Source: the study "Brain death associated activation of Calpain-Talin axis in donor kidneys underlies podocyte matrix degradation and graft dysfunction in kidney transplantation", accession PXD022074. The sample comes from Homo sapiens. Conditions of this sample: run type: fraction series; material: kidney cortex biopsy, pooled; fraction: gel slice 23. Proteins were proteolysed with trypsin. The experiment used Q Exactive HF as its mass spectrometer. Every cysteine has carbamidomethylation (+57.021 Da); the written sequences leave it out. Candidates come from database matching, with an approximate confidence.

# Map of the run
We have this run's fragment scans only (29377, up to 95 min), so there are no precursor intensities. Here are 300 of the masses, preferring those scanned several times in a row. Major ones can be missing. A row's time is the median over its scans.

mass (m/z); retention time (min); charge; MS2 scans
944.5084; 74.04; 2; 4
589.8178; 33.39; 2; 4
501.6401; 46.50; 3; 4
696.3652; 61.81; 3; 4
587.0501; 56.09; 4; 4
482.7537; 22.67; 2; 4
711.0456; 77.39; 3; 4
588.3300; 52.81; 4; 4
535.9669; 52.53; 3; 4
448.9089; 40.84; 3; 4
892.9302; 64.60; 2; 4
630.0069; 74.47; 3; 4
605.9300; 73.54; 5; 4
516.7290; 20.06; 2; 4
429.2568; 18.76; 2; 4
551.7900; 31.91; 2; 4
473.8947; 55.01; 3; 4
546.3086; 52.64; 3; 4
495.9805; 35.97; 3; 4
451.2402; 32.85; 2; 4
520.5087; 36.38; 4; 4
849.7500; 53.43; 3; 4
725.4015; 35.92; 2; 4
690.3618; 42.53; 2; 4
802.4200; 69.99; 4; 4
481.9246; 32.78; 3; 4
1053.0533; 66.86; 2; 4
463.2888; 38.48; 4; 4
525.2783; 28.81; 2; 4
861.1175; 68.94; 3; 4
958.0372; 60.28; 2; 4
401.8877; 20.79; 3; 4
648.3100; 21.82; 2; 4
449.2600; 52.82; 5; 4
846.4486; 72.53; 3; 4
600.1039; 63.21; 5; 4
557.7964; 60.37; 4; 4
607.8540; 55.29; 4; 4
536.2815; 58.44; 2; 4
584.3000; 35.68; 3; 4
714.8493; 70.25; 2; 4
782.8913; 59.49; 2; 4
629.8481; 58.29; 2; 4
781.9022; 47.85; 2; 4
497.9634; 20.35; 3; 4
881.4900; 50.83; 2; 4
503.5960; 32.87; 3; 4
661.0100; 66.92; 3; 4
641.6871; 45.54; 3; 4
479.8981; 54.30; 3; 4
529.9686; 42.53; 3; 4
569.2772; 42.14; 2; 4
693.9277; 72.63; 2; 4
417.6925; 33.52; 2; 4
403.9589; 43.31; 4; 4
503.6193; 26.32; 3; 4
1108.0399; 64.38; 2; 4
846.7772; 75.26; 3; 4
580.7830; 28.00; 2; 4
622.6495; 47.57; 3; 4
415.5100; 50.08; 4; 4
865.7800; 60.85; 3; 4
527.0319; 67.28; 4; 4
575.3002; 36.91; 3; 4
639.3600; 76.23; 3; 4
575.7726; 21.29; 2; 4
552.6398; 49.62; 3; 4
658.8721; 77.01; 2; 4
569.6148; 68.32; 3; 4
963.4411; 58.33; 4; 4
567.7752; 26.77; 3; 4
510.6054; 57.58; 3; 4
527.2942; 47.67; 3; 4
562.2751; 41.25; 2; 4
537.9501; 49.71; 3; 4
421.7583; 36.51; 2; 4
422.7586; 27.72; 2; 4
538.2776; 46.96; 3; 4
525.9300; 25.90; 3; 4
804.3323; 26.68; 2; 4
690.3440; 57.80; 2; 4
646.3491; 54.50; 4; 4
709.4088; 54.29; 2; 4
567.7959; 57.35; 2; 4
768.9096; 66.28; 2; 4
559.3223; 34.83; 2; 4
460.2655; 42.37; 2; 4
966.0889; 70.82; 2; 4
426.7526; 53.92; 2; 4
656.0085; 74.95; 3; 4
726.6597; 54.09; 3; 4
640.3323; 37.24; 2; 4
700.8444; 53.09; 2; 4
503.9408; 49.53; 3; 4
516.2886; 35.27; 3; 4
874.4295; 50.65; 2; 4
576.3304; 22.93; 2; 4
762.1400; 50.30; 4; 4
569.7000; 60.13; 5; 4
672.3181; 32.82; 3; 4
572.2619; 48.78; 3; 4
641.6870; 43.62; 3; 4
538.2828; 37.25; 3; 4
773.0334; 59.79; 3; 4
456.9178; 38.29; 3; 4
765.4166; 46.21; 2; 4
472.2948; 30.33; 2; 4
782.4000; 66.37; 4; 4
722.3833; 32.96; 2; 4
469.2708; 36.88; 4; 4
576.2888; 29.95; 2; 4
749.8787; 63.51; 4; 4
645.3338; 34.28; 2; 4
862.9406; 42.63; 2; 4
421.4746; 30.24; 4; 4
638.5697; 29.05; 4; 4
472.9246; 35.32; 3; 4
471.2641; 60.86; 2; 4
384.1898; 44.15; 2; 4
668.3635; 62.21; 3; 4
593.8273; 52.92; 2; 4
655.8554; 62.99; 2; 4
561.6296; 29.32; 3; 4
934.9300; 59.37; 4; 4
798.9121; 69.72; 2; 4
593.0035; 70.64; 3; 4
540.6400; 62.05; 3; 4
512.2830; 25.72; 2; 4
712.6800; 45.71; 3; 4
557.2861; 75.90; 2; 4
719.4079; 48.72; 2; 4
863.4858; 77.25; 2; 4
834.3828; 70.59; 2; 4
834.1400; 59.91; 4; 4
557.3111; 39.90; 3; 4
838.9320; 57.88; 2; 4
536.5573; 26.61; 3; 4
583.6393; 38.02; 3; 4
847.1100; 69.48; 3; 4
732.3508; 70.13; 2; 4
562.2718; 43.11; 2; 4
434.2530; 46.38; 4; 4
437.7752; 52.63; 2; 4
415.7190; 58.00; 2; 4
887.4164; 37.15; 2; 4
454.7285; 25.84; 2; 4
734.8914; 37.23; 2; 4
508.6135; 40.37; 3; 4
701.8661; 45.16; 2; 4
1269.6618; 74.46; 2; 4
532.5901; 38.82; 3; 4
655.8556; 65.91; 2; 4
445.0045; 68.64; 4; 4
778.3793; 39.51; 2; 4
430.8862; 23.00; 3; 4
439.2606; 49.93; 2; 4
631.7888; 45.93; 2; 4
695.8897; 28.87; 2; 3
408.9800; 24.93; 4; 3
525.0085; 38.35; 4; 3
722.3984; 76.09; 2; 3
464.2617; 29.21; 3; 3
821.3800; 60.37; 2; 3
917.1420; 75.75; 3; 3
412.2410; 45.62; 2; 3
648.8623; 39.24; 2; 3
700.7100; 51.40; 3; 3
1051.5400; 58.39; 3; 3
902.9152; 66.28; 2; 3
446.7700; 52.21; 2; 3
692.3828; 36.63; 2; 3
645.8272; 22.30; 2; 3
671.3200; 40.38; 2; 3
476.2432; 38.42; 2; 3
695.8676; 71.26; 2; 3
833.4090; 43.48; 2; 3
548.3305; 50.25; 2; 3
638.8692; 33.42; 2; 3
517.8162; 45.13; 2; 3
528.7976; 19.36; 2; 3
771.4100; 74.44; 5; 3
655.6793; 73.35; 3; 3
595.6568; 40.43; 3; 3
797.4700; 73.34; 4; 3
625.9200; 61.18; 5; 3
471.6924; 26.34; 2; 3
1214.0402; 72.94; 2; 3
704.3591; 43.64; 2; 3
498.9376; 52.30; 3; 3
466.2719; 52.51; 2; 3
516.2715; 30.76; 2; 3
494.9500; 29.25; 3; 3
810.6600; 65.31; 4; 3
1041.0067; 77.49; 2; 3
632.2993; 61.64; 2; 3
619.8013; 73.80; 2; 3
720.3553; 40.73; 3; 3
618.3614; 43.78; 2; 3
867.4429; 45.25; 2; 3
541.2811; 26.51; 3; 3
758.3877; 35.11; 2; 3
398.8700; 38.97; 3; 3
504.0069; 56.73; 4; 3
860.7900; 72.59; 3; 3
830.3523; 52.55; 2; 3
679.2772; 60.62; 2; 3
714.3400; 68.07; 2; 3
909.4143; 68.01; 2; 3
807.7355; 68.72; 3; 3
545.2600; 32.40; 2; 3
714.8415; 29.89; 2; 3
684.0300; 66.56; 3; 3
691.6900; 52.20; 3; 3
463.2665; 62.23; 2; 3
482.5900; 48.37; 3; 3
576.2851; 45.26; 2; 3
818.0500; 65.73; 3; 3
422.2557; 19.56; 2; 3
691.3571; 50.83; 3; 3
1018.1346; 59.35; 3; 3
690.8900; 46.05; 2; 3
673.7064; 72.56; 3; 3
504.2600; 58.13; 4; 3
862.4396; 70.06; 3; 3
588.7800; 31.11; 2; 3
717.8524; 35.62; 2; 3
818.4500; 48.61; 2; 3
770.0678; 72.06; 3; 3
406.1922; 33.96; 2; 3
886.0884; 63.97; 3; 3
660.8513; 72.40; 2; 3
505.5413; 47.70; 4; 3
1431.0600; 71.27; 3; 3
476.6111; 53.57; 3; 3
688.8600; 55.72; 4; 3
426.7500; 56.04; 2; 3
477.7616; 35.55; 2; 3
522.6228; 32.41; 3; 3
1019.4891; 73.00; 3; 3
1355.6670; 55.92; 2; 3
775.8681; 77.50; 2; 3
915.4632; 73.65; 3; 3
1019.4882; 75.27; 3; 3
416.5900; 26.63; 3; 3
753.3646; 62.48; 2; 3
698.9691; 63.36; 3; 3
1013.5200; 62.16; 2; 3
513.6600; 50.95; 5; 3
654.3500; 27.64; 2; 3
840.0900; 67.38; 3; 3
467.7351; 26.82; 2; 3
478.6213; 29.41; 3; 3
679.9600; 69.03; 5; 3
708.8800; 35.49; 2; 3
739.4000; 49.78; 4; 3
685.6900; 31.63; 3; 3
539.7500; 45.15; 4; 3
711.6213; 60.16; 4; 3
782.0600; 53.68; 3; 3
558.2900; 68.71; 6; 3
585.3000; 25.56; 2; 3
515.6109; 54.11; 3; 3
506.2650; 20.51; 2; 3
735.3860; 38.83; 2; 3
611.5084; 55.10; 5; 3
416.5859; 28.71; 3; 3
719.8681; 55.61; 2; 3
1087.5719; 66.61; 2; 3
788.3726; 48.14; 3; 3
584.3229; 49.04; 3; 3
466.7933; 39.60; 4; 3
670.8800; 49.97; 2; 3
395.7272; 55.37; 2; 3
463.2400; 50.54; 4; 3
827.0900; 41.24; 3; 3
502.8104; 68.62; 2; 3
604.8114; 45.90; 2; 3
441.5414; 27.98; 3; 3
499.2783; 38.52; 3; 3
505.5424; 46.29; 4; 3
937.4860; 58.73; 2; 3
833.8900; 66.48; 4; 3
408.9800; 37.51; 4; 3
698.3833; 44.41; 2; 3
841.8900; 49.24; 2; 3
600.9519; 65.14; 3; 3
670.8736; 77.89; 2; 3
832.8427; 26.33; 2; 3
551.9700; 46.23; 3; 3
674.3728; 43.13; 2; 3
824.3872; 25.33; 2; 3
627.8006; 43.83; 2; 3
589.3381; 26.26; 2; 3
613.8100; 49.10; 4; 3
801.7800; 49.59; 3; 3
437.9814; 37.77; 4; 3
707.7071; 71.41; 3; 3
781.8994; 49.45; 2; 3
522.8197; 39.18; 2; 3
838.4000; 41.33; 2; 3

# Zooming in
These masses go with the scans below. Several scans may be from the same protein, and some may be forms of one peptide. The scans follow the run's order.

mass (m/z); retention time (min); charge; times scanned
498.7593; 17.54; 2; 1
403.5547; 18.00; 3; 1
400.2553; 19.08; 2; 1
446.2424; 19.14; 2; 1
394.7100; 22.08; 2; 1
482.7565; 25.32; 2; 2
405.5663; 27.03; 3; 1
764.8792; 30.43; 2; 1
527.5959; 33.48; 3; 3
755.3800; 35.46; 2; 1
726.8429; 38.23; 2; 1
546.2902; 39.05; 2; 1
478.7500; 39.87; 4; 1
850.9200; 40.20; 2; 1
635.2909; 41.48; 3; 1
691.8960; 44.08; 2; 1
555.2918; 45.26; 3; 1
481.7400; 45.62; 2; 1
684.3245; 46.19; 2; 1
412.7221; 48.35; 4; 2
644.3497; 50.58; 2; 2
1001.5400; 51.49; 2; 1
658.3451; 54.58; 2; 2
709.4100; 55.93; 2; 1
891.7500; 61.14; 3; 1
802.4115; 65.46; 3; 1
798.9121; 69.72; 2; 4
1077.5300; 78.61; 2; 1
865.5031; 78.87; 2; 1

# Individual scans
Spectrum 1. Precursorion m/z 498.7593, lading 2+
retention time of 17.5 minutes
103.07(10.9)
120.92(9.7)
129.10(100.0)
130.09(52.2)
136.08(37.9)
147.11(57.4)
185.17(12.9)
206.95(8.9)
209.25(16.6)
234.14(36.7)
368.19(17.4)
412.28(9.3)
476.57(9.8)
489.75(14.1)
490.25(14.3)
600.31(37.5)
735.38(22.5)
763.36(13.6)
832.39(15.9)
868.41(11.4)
Annotated peaks: y1+ 147.11, y2+ 234.14, y7+ 868.41, b5+ 600.31, y1-H2O+ 129.10, y1-NH3+ 130.09, b7-H2O+ 832.39, precursor-H2O++ 489.75, precursor-NH3++ 490.25, imm. Y 136.08
Candidates, best first:
1. KREGEYSK (0.99)

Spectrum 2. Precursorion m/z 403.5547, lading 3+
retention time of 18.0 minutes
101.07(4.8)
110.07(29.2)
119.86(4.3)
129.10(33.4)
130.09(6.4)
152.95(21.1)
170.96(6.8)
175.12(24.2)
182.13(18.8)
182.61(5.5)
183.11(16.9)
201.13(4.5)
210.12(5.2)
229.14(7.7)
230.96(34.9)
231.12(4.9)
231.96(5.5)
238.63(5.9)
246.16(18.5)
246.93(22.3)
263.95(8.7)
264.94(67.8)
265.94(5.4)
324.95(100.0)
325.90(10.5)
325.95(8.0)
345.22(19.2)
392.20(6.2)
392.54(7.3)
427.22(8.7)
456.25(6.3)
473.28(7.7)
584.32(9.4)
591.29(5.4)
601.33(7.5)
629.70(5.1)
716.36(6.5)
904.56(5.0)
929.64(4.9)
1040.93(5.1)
Annotated peaks: y1+ 175.12, y2+ 246.16, y3+ 345.22, y4+ 473.28, y5+ 601.33, y7++ 427.22, y4-NH3+ 456.25, y5-NH3+ 584.32, b2-H2O+ 210.12, b4-NH3++ 238.63, b5-NH3+ 591.29, a1+ 101.07, imm. H 110.07
Candidates, best first:
1. QVKHDQQVAR (0.99)

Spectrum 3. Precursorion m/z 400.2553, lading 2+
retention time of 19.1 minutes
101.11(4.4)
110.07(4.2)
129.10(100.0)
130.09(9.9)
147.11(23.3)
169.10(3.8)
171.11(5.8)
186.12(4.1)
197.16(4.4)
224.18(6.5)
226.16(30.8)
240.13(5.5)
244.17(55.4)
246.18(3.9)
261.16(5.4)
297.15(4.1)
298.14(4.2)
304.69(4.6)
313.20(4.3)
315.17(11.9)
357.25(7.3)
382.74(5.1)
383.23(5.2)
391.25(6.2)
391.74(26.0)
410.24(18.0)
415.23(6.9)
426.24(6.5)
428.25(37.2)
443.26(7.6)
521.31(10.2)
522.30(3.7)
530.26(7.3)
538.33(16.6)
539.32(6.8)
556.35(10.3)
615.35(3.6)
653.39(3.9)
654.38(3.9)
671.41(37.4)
Annotated peaks: y1+ 147.11, y2+ 244.17, y3+ 357.25, y6+ 671.41, b2+ 186.12, b3+ 315.17, b4+ 443.26, b5+ 556.35, y1-H2O+ 129.10, y1-NH3+ 130.09, y2-H2O+ 226.16, y6-NH3+ 654.38, b2-NH3+ 169.10, b3-H2O+ 297.15, b3-NH3+ 298.14, b4-NH3+ 426.24, b5-H2O+ 538.33, b5-NH3+ 539.32, a1+ 101.11, precursor-H2O++ 391.25, precursor-NH3++ 391.74, GEKL internal 428.25
Candidates, best first:
1. KGEKLPK (0.99)

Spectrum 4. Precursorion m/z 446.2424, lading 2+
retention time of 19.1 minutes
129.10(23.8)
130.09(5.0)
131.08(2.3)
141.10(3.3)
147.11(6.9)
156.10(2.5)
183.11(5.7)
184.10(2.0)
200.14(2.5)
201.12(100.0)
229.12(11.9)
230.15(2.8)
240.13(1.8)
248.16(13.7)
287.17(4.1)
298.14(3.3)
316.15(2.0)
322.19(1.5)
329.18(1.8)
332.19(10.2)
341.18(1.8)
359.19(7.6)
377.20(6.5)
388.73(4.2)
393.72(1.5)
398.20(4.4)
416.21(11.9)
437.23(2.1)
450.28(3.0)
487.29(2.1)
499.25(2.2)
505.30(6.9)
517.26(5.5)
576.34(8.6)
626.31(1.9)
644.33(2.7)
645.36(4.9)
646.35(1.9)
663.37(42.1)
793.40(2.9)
Annotated peaks: y1+ 147.11, y2+ 248.16, y3+ 377.20, y4+ 505.30, y5+ 576.34, y6+ 663.37, y6++ 332.19, y7++ 388.73, b2+ 229.12, b3+ 316.15, b6+ 644.33, y1-H2O+ 129.10, y1-NH3+ 130.09, y2-H2O+ 230.15, y3-H2O+ 359.19, y4-H2O+ 487.29, y6-H2O+ 645.36, b3-H2O+ 298.14, b6-H2O+ 626.31, a2+ 201.12, AK internal 200.14, SAK internal 287.17, AKE internal 329.18, SAKE internal 416.21
Candidates, best first:
1. DLSAKETK (0.99)

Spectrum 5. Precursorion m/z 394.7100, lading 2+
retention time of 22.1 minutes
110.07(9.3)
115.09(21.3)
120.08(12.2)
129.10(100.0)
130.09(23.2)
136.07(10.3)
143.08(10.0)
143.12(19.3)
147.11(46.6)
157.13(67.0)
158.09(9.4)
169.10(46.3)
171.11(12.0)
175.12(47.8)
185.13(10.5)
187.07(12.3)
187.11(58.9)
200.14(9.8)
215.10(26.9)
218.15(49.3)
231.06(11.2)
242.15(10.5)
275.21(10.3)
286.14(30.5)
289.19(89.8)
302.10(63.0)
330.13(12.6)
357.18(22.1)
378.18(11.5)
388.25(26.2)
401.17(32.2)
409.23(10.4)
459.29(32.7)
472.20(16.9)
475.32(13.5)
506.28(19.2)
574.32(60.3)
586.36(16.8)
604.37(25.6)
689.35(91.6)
Annotated peaks: y1+ 147.11, y2+ 218.15, y3+ 289.19, y4+ 388.25, y5+ 459.29, y6+ 574.32, y7+ 689.35, b2+ 215.10, b3+ 330.13, b4+ 401.17, y1-H2O+ 129.10, y1-NH3+ 130.09, y2-H2O+ 200.14, a2+ 187.11, AA-CO internal 115.09, AA internal 143.08, AV-CO internal 143.12, AV internal 171.11, DA internal 187.07, DD internal 231.06, AVA internal 242.15, DAV internal 286.14, DDA internal 302.10, DAVA internal 357.18
Candidates, best first:
1. VDDAVAAK (0.99)

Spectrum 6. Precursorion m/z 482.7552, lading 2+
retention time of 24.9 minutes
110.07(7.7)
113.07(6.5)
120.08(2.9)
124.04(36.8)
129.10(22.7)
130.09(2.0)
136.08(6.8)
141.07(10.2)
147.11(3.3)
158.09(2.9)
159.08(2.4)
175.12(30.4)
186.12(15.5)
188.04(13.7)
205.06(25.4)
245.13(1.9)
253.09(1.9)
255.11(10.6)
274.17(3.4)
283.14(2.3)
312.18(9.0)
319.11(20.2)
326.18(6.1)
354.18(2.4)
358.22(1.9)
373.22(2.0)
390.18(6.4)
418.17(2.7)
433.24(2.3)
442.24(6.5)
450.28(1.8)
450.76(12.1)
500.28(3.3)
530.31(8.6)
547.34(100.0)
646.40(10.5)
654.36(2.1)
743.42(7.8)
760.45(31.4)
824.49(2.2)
Annotated peaks: y1+ 175.12, y3+ 450.28, y4+ 547.34, y4++ 274.17, y5+ 646.40, y6+ 760.45, b2+ 205.06, b3+ 319.11, b4+ 418.17, y1-NH3+ 158.09, y4-NH3+ 530.31, y6-NH3+ 743.42, b2-CH4SO+ 141.07, b3-CH4SO+ 255.11, b4-CH4SO+ 354.18, a4+ 390.18, precursor-CH4SO++ 450.76, PF internal 245.13, PFK internal 373.22, imm. F 120.08
Candidates, best first:
1. GM(ox)NVPFKR (0.99)

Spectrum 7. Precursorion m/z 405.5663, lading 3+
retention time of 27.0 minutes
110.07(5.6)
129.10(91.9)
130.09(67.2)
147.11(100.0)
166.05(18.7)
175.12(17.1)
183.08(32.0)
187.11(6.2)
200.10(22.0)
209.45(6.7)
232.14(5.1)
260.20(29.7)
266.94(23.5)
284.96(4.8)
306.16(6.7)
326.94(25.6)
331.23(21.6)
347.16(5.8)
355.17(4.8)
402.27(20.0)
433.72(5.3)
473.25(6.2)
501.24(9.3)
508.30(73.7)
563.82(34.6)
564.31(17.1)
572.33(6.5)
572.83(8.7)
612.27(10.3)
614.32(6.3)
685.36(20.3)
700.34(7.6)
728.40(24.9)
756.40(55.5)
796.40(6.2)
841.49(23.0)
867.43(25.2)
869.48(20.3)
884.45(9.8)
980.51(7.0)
Annotated peaks: y1+ 147.11, y2+ 260.20, y3+ 331.23, y4+ 402.27, y9++ 508.30, y10++ 572.33, b2+ 200.10, b6+ 700.34, b8+ 884.45, y1-H2O+ 129.10, y1-NH3+ 130.09, y10-NH3++ 563.82, b2-NH3+ 183.08, b7-NH3+ 796.40, b8-NH3+ 867.43, b8-H2O++ 433.72, QSRE internal 501.24, y10++ iso1 572.83
Candidates, best first:
1. AQSREQLAALK (0.99)

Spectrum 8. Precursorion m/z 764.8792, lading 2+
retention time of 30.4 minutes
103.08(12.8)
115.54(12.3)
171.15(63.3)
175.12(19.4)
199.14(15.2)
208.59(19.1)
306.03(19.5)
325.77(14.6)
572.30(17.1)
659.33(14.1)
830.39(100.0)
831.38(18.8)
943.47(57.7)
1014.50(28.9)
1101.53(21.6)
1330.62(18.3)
Annotated peaks: y1+ 175.12, y4+ 572.30, y5+ 659.33, y7+ 830.39, y8+ 943.47, y9+ 1014.50, y10+ 1101.53, y12+ 1330.62, b2+ 199.14, a2+ 171.15
Candidates, best first:
1. VVDNSALGNSPYHR (0.99)

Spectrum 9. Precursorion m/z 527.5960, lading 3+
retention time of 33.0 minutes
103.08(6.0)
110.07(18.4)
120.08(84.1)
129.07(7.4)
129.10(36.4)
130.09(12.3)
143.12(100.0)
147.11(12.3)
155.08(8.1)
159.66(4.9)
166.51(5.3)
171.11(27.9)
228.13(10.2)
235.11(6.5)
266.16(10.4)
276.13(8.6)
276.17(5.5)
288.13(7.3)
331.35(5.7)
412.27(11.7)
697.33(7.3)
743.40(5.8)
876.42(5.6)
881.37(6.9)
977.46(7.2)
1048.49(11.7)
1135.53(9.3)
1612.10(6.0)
Annotated peaks: y1+ 147.11, y3+ 412.27, y7+ 876.42, y8+ 977.46, y9+ 1048.49, y10+ 1135.53, b2+ 171.11, b3+ 228.13, y1-H2O+ 129.10, y1-NH3+ 130.09, y13-NH3++ 697.33, a2+ 143.12, GA internal 129.07, FS internal 235.11, HK internal 266.16, GAF internal 276.13, imm. H 110.07, imm. F 120.08
Candidates, best first:
1. AVGAFSATDSFDHKK (0.99)

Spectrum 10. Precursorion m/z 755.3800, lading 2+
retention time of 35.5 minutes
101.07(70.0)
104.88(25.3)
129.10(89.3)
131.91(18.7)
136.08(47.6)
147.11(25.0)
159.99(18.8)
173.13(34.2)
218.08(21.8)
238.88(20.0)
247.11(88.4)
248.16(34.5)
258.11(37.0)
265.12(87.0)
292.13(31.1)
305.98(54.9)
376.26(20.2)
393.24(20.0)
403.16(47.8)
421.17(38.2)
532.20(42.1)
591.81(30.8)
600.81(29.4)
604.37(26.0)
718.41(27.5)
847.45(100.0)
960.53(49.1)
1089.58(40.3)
Annotated peaks: y1+ 147.11, y2+ 248.16, y3+ 376.26, y5+ 604.37, y6+ 718.41, y7+ 847.45, y8+ 960.53, y9+ 1089.58, b3+ 421.17, y1-H2O+ 129.10, y10-NH3++ 600.81, b3-H2O+ 403.16, b4-H2O+ 532.20, a2+ 265.12, QE internal 258.11, YQ internal 292.13, imm. Q 101.07, imm. Y 136.08
Candidates, best first:
1. EYQEIENLDKTK (0.90)

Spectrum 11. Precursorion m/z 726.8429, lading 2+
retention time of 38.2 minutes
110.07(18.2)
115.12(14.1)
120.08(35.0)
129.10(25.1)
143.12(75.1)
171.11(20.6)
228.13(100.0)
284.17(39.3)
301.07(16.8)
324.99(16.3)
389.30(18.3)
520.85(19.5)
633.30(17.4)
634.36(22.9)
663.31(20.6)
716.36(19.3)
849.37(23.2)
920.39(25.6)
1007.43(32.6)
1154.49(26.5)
Compared with scan 9, the neutral mass is about 128.09 Da lighter. The peaks in common include that scan's b2+ and b3+. Shifted by that mass: that scan's y3+ to 284.17 (y2+ here), y8+ to 849.37 (y7+ here), y9+ to 920.39 (y8+ here), y10+ to 1007.43 (y9+ here).
Annotated peaks: y2+ 284.17, y5+ 633.30, y7+ 849.37, y8+ 920.39, y9+ 1007.43, b2+ 171.11, b3+ 228.13, y1-H2O+ 129.10, a2+ 143.12, imm. H 110.07, imm. F 120.08
Candidates, best first:
1. AVGAFSATDSFDHK (0.99)

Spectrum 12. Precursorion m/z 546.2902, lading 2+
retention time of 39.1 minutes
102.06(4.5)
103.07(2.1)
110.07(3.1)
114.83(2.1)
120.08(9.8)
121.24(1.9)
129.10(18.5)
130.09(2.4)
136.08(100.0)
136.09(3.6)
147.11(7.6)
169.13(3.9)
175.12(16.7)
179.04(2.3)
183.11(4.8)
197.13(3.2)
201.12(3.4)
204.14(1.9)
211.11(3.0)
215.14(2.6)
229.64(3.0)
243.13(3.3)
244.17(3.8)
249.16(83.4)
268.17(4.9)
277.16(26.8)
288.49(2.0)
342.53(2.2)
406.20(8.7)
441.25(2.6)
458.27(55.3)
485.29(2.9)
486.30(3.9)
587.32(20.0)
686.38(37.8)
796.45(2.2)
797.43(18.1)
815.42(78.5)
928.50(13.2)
Annotated peaks: y1+ 175.12, y4+ 458.27, y4++ 229.64, y5+ 587.32, y6+ 686.38, y7+ 815.42, y8+ 928.50, b2+ 277.16, b3+ 406.20, y4-NH3+ 441.25, a2+ 249.16, PV-CO internal 169.13, PV internal 197.13, LE-CO internal 215.14, LE internal 243.13, imm. E 102.06, imm. Y 136.08
Candidates, best first:
1. YLEVEPVSR (0.99)

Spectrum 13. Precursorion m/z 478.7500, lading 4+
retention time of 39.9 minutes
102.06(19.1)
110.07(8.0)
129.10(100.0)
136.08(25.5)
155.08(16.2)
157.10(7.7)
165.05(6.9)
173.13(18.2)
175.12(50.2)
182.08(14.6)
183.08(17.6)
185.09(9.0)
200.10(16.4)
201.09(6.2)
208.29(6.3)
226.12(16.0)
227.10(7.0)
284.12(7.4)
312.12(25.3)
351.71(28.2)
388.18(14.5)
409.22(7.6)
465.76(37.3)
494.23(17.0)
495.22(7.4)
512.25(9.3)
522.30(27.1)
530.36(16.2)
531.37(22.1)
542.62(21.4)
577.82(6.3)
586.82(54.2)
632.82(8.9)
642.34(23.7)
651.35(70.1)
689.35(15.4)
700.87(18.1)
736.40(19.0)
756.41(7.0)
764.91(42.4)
Annotated peaks: y1+ 175.12, y5++ 351.71, y6++ 409.22, y7++ 465.76, y8++ 522.30, y9++ 586.82, y10++ 651.35, y11++ 700.87, y12++ 736.40, y13++ 764.91, y14+++ 542.62, b2+ 200.10, b6+ 512.25, y9-H2O++ 577.82, y10-H2O++ 642.34, b2-NH3+ 183.08, b6-H2O+ 494.23, b6-NH3+ 495.22, PG internal 155.08, SP-CO internal 157.10, SP internal 185.09, PGA internal 226.12, imm. E 102.06
Candidates, best first:
1. AQSPGAVEEILDRENKR (0.90)

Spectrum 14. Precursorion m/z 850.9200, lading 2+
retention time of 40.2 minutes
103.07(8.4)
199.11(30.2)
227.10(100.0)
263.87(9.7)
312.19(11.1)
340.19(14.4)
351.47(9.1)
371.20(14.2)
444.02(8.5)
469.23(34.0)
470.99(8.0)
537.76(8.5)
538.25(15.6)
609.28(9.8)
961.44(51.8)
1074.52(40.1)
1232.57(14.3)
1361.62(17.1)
Annotated peaks: y3+ 371.20, y9+ 961.44, y10+ 1074.52, y10++ 537.76, y12+ 1232.57, y13+ 1361.62, b2+ 227.10, b3+ 340.19, b4+ 469.23, b5-H2O+ 538.25, b6-H2O+ 609.28, a2+ 199.11, a3+ 312.19
Candidates, best first:
1. (+26)-EAIESAIGGNAYQHSK (0.40)

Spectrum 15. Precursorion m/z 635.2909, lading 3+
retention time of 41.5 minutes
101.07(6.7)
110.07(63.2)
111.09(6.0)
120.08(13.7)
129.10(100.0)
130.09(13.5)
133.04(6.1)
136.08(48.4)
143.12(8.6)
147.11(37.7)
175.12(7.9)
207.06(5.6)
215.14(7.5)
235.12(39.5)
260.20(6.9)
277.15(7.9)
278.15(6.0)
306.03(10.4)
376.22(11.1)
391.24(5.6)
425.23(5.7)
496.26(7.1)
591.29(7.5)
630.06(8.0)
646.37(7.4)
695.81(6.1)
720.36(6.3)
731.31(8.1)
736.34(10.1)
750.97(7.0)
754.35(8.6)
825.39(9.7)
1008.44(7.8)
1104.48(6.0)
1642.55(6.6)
Annotated peaks: y1+ 147.11, y2+ 278.15, y4+ 496.26, y6+ 720.36, y8+ 1008.44, b2+ 235.12, b6+ 591.29, b7+ 754.35, b8+ 825.39, y1-H2O+ 129.10, y1-NH3+ 130.09, b7-H2O+ 736.34, b14-H2O++ 731.31, imm. Q 101.07, imm. H 110.07, imm. F 120.08, imm. C(cam) 133.04, imm. Y 136.08
Candidates, best first:
1. HPGLGEYAACQSHAFMK (0.99)

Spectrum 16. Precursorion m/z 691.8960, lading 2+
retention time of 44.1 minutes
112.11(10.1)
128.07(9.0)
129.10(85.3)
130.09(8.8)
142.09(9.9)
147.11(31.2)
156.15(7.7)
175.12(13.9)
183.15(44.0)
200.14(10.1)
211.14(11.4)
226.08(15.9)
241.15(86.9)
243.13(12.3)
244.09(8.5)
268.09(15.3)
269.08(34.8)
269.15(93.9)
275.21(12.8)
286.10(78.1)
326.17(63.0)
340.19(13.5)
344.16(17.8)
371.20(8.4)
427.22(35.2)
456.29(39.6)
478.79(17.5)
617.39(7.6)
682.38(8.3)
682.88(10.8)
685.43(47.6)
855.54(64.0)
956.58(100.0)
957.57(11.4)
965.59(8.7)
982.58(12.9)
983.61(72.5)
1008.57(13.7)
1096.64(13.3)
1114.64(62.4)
Annotated peaks: y1+ 147.11, y2+ 275.21, y8+ 956.58, y8++ 478.79, y10+ 1114.64, b2+ 269.15, b3+ 326.17, b4+ 427.22, y1-H2O+ 129.10, y1-NH3+ 130.09, y10-H2O+ 1096.64, a1+ 112.11, a2+ 241.15, PL-CO internal 183.15, PL internal 211.14, LE internal 243.13, PLE internal 340.19, PLETIQ internal 682.38
Candidates, best first:
1. (+26)-IEGTPLETIQKK (0.85)

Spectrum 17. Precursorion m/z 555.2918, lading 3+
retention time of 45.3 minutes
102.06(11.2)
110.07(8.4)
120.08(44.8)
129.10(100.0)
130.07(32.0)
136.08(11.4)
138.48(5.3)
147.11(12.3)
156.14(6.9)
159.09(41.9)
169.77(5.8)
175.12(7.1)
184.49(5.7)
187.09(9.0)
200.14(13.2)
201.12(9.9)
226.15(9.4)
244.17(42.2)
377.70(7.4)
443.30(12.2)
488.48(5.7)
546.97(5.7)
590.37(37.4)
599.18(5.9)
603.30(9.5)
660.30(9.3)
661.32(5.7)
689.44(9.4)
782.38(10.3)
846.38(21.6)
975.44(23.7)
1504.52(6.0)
Annotated peaks: y1+ 147.11, y2+ 244.17, y4+ 443.30, y5+ 590.37, y6+ 689.44, b5+ 603.30, b6+ 660.30, b7+ 846.38, b8+ 975.44, y1-H2O+ 129.10, y2-H2O+ 226.15, AK internal 200.14, imm. E 102.06, imm. F 120.08, imm. W 159.09
Candidates, best first:
1. M(ox)GRLEGWEVFAKPK (0.99)

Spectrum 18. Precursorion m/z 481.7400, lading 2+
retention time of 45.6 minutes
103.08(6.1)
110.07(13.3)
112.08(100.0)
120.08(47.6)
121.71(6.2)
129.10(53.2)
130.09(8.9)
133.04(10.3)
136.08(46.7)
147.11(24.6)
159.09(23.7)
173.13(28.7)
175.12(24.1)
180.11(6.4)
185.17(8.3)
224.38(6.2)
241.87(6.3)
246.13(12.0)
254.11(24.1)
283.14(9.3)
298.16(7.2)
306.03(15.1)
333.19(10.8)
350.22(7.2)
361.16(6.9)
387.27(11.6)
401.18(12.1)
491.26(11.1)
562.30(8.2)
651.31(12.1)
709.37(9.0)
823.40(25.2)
Annotated peaks: y1+ 147.11, y2+ 333.19, y4+ 491.26, y5+ 562.30, y6+ 709.37, y7+ 823.40, b2+ 254.11, b3+ 401.18, y1-H2O+ 129.10, y1-NH3+ 130.09, a1+ 112.08, imm. F 120.08, imm. W 159.09
Candidates, best first:
1. (ac)-PNFAGTWK (0.99)

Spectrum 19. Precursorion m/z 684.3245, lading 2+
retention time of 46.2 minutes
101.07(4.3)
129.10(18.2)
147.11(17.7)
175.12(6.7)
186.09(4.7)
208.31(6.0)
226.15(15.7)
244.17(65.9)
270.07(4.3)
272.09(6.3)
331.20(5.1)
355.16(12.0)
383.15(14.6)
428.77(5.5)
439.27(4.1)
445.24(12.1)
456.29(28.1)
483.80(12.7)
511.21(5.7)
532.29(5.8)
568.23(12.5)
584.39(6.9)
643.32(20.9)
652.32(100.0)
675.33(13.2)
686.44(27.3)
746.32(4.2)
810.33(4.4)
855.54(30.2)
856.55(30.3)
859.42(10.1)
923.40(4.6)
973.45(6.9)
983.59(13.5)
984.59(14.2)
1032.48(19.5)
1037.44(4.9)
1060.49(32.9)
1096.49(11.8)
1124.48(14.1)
Annotated peaks: y1+ 147.11, y2+ 244.17, y3+ 331.20, y5+ 445.24, y9++ 532.29, b5+ 810.33, b6+ 923.40, b8+ 1037.44, b9+ 1124.48, y1-H2O+ 129.10, y2-H2O+ 226.15, b5-CH4SO+ 746.32, b8-CH4SO+ 973.45, b9-CH4SO+ 1060.49, a9+ 1096.49, precursor-CH4SO++ 652.32, precursor-H2O++ 675.33
Candidates, best first:
1. (ac)-M(ox)DRWYLGGSPK (0.99)

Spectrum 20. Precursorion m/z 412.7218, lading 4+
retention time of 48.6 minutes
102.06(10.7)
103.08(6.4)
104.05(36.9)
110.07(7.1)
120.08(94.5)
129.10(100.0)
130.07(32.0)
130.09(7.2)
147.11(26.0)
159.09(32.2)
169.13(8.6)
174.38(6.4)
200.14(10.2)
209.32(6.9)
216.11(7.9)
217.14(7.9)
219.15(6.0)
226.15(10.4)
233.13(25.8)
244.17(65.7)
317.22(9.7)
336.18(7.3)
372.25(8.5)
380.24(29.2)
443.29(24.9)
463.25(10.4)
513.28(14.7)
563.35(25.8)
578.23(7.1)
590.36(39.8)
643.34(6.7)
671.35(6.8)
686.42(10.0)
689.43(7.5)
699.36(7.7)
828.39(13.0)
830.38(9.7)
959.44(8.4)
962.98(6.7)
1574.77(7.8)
Compared with scan 17, the neutral mass is about 16.00 Da lighter. Shared peaks include scan 17's y1+, y2+, y4+, y5+ and y6+. Moved by the same mass: scan 17's b7+ to 830.38, b8+ to 959.44.
Annotated peaks: y1+ 147.11, y2+ 244.17, y3+ 372.25, y4+ 443.29, y5+ 590.36, y6+ 689.43, b7+ 830.38, b8+ 959.44, y1-H2O+ 129.10, y1-NH3+ 130.09, y2-H2O+ 226.15, y11-H2O++ 643.34, AK internal 200.14, imm. E 102.06, imm. M 104.05, imm. F 120.08, imm. W 159.09
Candidates, best first:
1. MGRLEGWEVFAKPK (0.99)

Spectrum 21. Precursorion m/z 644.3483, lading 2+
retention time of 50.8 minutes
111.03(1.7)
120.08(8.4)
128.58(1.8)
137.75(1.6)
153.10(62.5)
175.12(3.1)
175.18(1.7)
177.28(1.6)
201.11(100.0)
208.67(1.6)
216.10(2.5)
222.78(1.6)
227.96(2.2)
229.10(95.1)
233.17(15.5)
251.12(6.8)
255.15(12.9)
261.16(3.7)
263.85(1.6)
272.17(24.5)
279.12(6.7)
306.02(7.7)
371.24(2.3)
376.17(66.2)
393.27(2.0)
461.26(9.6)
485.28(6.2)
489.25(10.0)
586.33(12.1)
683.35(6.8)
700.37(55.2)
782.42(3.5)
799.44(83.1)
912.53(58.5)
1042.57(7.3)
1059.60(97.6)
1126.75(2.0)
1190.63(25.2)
Annotated peaks: y1+ 175.12, y2+ 272.17, y3+ 371.24, y4+ 485.28, y5+ 586.33, y6+ 700.37, y7+ 799.44, y8+ 912.53, y9+ 1059.60, y10+ 1190.63, b2+ 229.10, b3+ 376.17, b4+ 489.25, y2-NH3+ 255.15, y6-NH3+ 683.35, y7-NH3+ 782.42, y9-NH3+ 1042.57, a2+ 201.11, a4+ 461.26, NT internal 216.10, FI-CO internal 233.17, MF-CO internal 251.12, FI internal 261.16, MF internal 279.12, imm. F 120.08
Candidates, best first:
1. PMFIVNTNVPR (0.99)

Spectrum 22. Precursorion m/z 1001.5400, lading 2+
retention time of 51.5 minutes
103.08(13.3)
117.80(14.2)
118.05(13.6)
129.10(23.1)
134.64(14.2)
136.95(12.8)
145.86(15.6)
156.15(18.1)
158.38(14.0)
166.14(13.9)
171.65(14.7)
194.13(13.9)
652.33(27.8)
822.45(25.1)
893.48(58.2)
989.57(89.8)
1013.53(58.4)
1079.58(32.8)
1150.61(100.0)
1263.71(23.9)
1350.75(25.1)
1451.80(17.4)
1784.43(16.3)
Annotated peaks: y8+ 822.45, y9+ 893.48, y11+ 1079.58, y12+ 1150.61, y13+ 1263.71, b6+ 652.33, b14+ 1350.75, b15+ 1451.80
Candidates, best first:
1. KAYSTTSIASVAGLTAAAYR (0.90)

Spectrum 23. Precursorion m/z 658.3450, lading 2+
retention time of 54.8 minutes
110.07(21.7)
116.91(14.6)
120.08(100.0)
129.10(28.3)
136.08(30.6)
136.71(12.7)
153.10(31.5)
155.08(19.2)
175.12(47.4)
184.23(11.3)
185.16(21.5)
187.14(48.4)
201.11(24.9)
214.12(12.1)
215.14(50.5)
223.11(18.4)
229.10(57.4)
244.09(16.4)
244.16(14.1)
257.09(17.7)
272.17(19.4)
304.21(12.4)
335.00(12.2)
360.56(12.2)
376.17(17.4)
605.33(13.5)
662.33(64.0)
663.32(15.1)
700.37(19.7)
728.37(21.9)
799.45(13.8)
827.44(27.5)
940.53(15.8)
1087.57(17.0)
Against scan 21, this peptide measures about 27.99 Da heavier. Recurring here: scan 21's b2+, b3+, y1+ and y2+. Shifted by that mass: scan 21's y6+ to 728.37, y7+ to 827.44, y8+ to 940.53, y9+ to 1087.57.
Annotated peaks: y1+ 175.12, y2+ 272.17, y6+ 728.37, y7+ 827.44, y8+ 940.53, y9+ 1087.57, b2+ 229.10, b3+ 376.17, a2+ 201.11, imm. F 120.08
Candidates, best first:
1. PMFIVNT(fo)NVPR (0.80)

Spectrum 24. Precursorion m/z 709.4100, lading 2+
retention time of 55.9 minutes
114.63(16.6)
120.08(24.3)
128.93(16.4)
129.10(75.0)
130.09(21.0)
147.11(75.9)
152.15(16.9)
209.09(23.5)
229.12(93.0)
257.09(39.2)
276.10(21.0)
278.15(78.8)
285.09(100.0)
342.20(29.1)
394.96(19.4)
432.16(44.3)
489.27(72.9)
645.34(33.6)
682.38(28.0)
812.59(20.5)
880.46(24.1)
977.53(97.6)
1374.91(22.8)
Annotated peaks: -
Candidates, best first: no confident match

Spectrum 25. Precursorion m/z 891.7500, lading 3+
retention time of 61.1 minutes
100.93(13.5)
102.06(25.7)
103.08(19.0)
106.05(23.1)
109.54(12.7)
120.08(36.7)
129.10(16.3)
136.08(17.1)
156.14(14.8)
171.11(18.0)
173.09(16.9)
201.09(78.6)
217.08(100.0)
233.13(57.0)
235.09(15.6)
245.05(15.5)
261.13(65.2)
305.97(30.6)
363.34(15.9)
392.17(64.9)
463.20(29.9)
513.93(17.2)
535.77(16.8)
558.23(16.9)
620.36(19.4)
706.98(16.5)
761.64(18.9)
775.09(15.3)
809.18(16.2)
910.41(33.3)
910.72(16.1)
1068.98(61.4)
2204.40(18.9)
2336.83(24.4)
Annotated peaks: y1+ 106.05, y2+ 235.09, b2+ 261.13, b3+ 392.17, b4+ 463.20, b18++ 910.41, y2-H2O+ 217.08, b21-H2O++ 1068.98, a2+ 233.13, IG internal 171.11, AE-CO internal 173.09, AE internal 201.09, imm. E 102.06, imm. F 120.08
Candidates, best first:
1. M(ox)LMAAGDKDGDGKIGVDEFSTLVAES as its M+1 isotope (0.60)

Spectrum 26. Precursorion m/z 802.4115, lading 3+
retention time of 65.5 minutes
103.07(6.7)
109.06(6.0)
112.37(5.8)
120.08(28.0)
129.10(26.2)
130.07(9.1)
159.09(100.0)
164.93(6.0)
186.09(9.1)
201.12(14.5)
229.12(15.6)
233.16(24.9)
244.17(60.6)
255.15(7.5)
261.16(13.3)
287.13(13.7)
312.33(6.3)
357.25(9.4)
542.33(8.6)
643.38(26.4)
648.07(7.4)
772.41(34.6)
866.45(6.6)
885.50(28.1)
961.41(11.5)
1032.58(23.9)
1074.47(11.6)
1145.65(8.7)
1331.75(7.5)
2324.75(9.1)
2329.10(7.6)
Annotated peaks: y2+ 244.17, y3+ 357.25, y5+ 542.33, y6+ 643.38, y7+ 772.41, y8+ 885.50, y9+ 1032.58, y10+ 1145.65, y11+ 1331.75, b2+ 229.12, b8+ 961.41, b9+ 1074.47, y1-H2O+ 129.10, a2+ 201.12, GQ internal 186.09, LF-CO internal 233.16, LF internal 261.16, TGQ internal 287.13, imm. F 120.08, imm. W 159.09
Candidates, best first:
1. VESEKCNNLWLFLETGQLPK (0.99)

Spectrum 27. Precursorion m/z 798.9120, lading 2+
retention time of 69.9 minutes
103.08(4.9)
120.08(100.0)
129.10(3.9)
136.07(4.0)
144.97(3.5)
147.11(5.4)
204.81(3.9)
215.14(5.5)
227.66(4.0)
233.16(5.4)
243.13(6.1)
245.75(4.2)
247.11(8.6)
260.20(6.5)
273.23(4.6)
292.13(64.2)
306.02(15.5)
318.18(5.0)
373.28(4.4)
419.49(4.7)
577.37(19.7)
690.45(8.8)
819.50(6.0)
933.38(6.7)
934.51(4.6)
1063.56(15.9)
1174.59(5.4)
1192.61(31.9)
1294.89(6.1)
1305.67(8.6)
Annotated peaks: y1+ 147.11, y2+ 260.20, y3+ 373.28, y5+ 577.37, y6+ 690.45, y7+ 819.50, y8+ 934.51, y9+ 1063.56, y10+ 1192.61, y11+ 1305.67, b3+ 292.13, y1-H2O+ 129.10, y10-H2O+ 1174.59, IE-CO internal 215.14, IE internal 243.13, GFI internal 318.18, imm. F 120.08
Candidates, best first:
1. SGFIEEDELGFILK (0.99)

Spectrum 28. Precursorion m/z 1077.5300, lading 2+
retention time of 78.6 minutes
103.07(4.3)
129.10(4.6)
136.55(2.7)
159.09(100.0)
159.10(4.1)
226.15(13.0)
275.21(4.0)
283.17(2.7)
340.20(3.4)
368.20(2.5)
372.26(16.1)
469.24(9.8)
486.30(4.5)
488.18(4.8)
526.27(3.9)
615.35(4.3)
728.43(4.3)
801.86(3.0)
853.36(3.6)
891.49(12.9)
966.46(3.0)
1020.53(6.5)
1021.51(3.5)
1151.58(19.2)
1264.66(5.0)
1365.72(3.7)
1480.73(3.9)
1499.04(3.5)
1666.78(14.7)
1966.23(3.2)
Annotated peaks: y2+ 275.21, y3+ 372.26, y4+ 486.30, y5+ 615.35, y6+ 728.43, y7+ 891.49, y8+ 1020.53, y9+ 1151.58, y10+ 1264.66, y11+ 1365.72, y1-H2O+ 129.10, PK internal 226.15, NPK internal 340.20, ENPK internal 469.24, imm. W 159.09
Candidates, best first:
1. GITW(ox)GEETLMEYLENPKK (0.95)
2. GITWGEETLM(ox)EYLENPKK (0.05)
The site of the modification is ambiguous.

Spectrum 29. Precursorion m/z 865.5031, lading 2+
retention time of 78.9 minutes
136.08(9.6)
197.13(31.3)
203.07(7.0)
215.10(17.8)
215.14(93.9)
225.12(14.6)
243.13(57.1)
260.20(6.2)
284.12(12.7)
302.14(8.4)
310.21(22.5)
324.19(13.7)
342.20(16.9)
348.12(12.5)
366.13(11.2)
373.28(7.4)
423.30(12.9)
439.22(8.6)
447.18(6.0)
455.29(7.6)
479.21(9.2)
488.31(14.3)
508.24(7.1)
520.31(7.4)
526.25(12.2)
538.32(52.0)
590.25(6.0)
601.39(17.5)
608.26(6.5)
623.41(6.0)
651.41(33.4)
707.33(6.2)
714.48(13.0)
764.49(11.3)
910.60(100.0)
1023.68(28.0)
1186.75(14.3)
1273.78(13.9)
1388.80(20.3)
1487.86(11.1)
Annotated peaks: y2+ 260.20, y3+ 373.28, y4+ 488.31, y5+ 601.39, y6+ 714.48, y8+ 910.60, y9+ 1023.68, y10+ 1186.75, y11+ 1273.78, y12+ 1388.80, y13+ 1487.86, b2+ 243.13, b3+ 342.20, b6+ 707.33, b2-H2O+ 225.12, b3-H2O+ 324.19, b4-H2O+ 439.22, b5-H2O+ 526.25, a2+ 215.14, PV internal 197.13, DS internal 203.07, VD internal 215.10, VDS-H2O internal 284.12, VDS internal 302.14, LPV internal 310.21, DSY-H2O internal 348.12, DSY internal 366.13, LPVI internal 423.30, ILDI internal 455.29, DSYL internal 479.21, PVILD internal 538.32, PVILDI internal 651.41, imm. Y 136.08
Candidates, best first:
1. EIVDSYLPVILDIIK (0.99)

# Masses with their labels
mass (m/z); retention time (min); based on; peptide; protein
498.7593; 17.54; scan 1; KREGEYSK; MRPL14
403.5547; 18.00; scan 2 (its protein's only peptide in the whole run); QVKHDQQVAR; ANAPC16 (rests on one peptide)
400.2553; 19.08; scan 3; KGEKLPK; HMGN4
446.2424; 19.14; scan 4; DLSAKETK; PVALB
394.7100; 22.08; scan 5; VDDAVAAK; TMEM141
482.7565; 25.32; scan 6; GM(ox)NVPFKR; LAMTOR4
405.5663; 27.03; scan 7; AQSREQLAALK; ATP5IF1
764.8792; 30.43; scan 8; VVDNSALGNSPYHR; MRPL14
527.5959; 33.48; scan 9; AVGAFSATDSFDHKK; PVALB
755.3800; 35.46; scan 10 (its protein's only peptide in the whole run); EYQEIENLDKTK; ASDURF (rests on one peptide)
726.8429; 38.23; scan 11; AVGAFSATDSFDHK; PVALB
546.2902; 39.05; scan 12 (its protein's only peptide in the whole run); YLEVEPVSR; ERG28 (rests on one peptide)
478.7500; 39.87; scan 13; AQSPGAVEEILDRENKR; BET1L
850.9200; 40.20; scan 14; (+26)-EAIESAIGGNAYQHSK (only a guess); DYNLT1, if the peptide is right
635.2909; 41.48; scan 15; HPGLGEYAACQSHAFMK; TMEM141
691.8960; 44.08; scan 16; (+26)-IEGTPLETIQKK; NDUFB3
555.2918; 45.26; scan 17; M(ox)GRLEGWEVFAKPK; NDUFA11
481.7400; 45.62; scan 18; (ac)-PNFAGTWK; CRABP1
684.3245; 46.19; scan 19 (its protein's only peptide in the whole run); (ac)-M(ox)DRWYLGGSPK; FXYD2 (rests on one peptide)
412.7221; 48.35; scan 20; MGRLEGWEVFAKPK; NDUFA11
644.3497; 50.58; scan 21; PMFIVNTNVPR; MIF
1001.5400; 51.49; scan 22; KAYSTTSIASVAGLTAAAYR; NDUFA11
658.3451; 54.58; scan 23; PMFIVNT(fo)NVPR (uncertain); MIF, if the peptide is right
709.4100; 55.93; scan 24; no label; -
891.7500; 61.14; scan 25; M(ox)LMAAGDKDGDGKIGVDEFSTLVAES as its M+1 isotope (uncertain); PVALB, if the peptide is right
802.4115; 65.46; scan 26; VESEKCNNLWLFLETGQLPK; TMEM141
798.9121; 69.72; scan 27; SGFIEEDELGFILK; PVALB
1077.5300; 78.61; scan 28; GITW(ox)GEETLMEYLENPKK (site uncertain); CYCS of Bos taurus, a contaminant
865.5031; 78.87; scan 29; EIVDSYLPVILDIIK; PSAP

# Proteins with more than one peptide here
- Scans 1 and 8: 2 peptides of Large ribosomal subunit protein uL14m (MRPL14, Q6P1L8). These scans cover residues 40-53 and 129-136 of its 145 residues.
- Scans 4, 9, 11 and 27: 4 peptides of Parvalbumin alpha (PVALB, P20472). These scans cover residues 15-29, 56-69 and 77-84 of its 110 residues. Scan 25 may belong here too.
- Scans 5, 15 and 26: 3 peptides of Transmembrane protein 141 (TMEM141, Q96I45). These scans cover residues 9-33 and 81-100 of its 108 residues.
- Scans 17, 20 and 22: 2 peptides of NADH dehydrogenase [ubiquinone] 1 alpha subcomplex subunit 11 (NDUFA11, Q86Y39). These scans cover residues 21-40 and 127-140 of its 141 residues.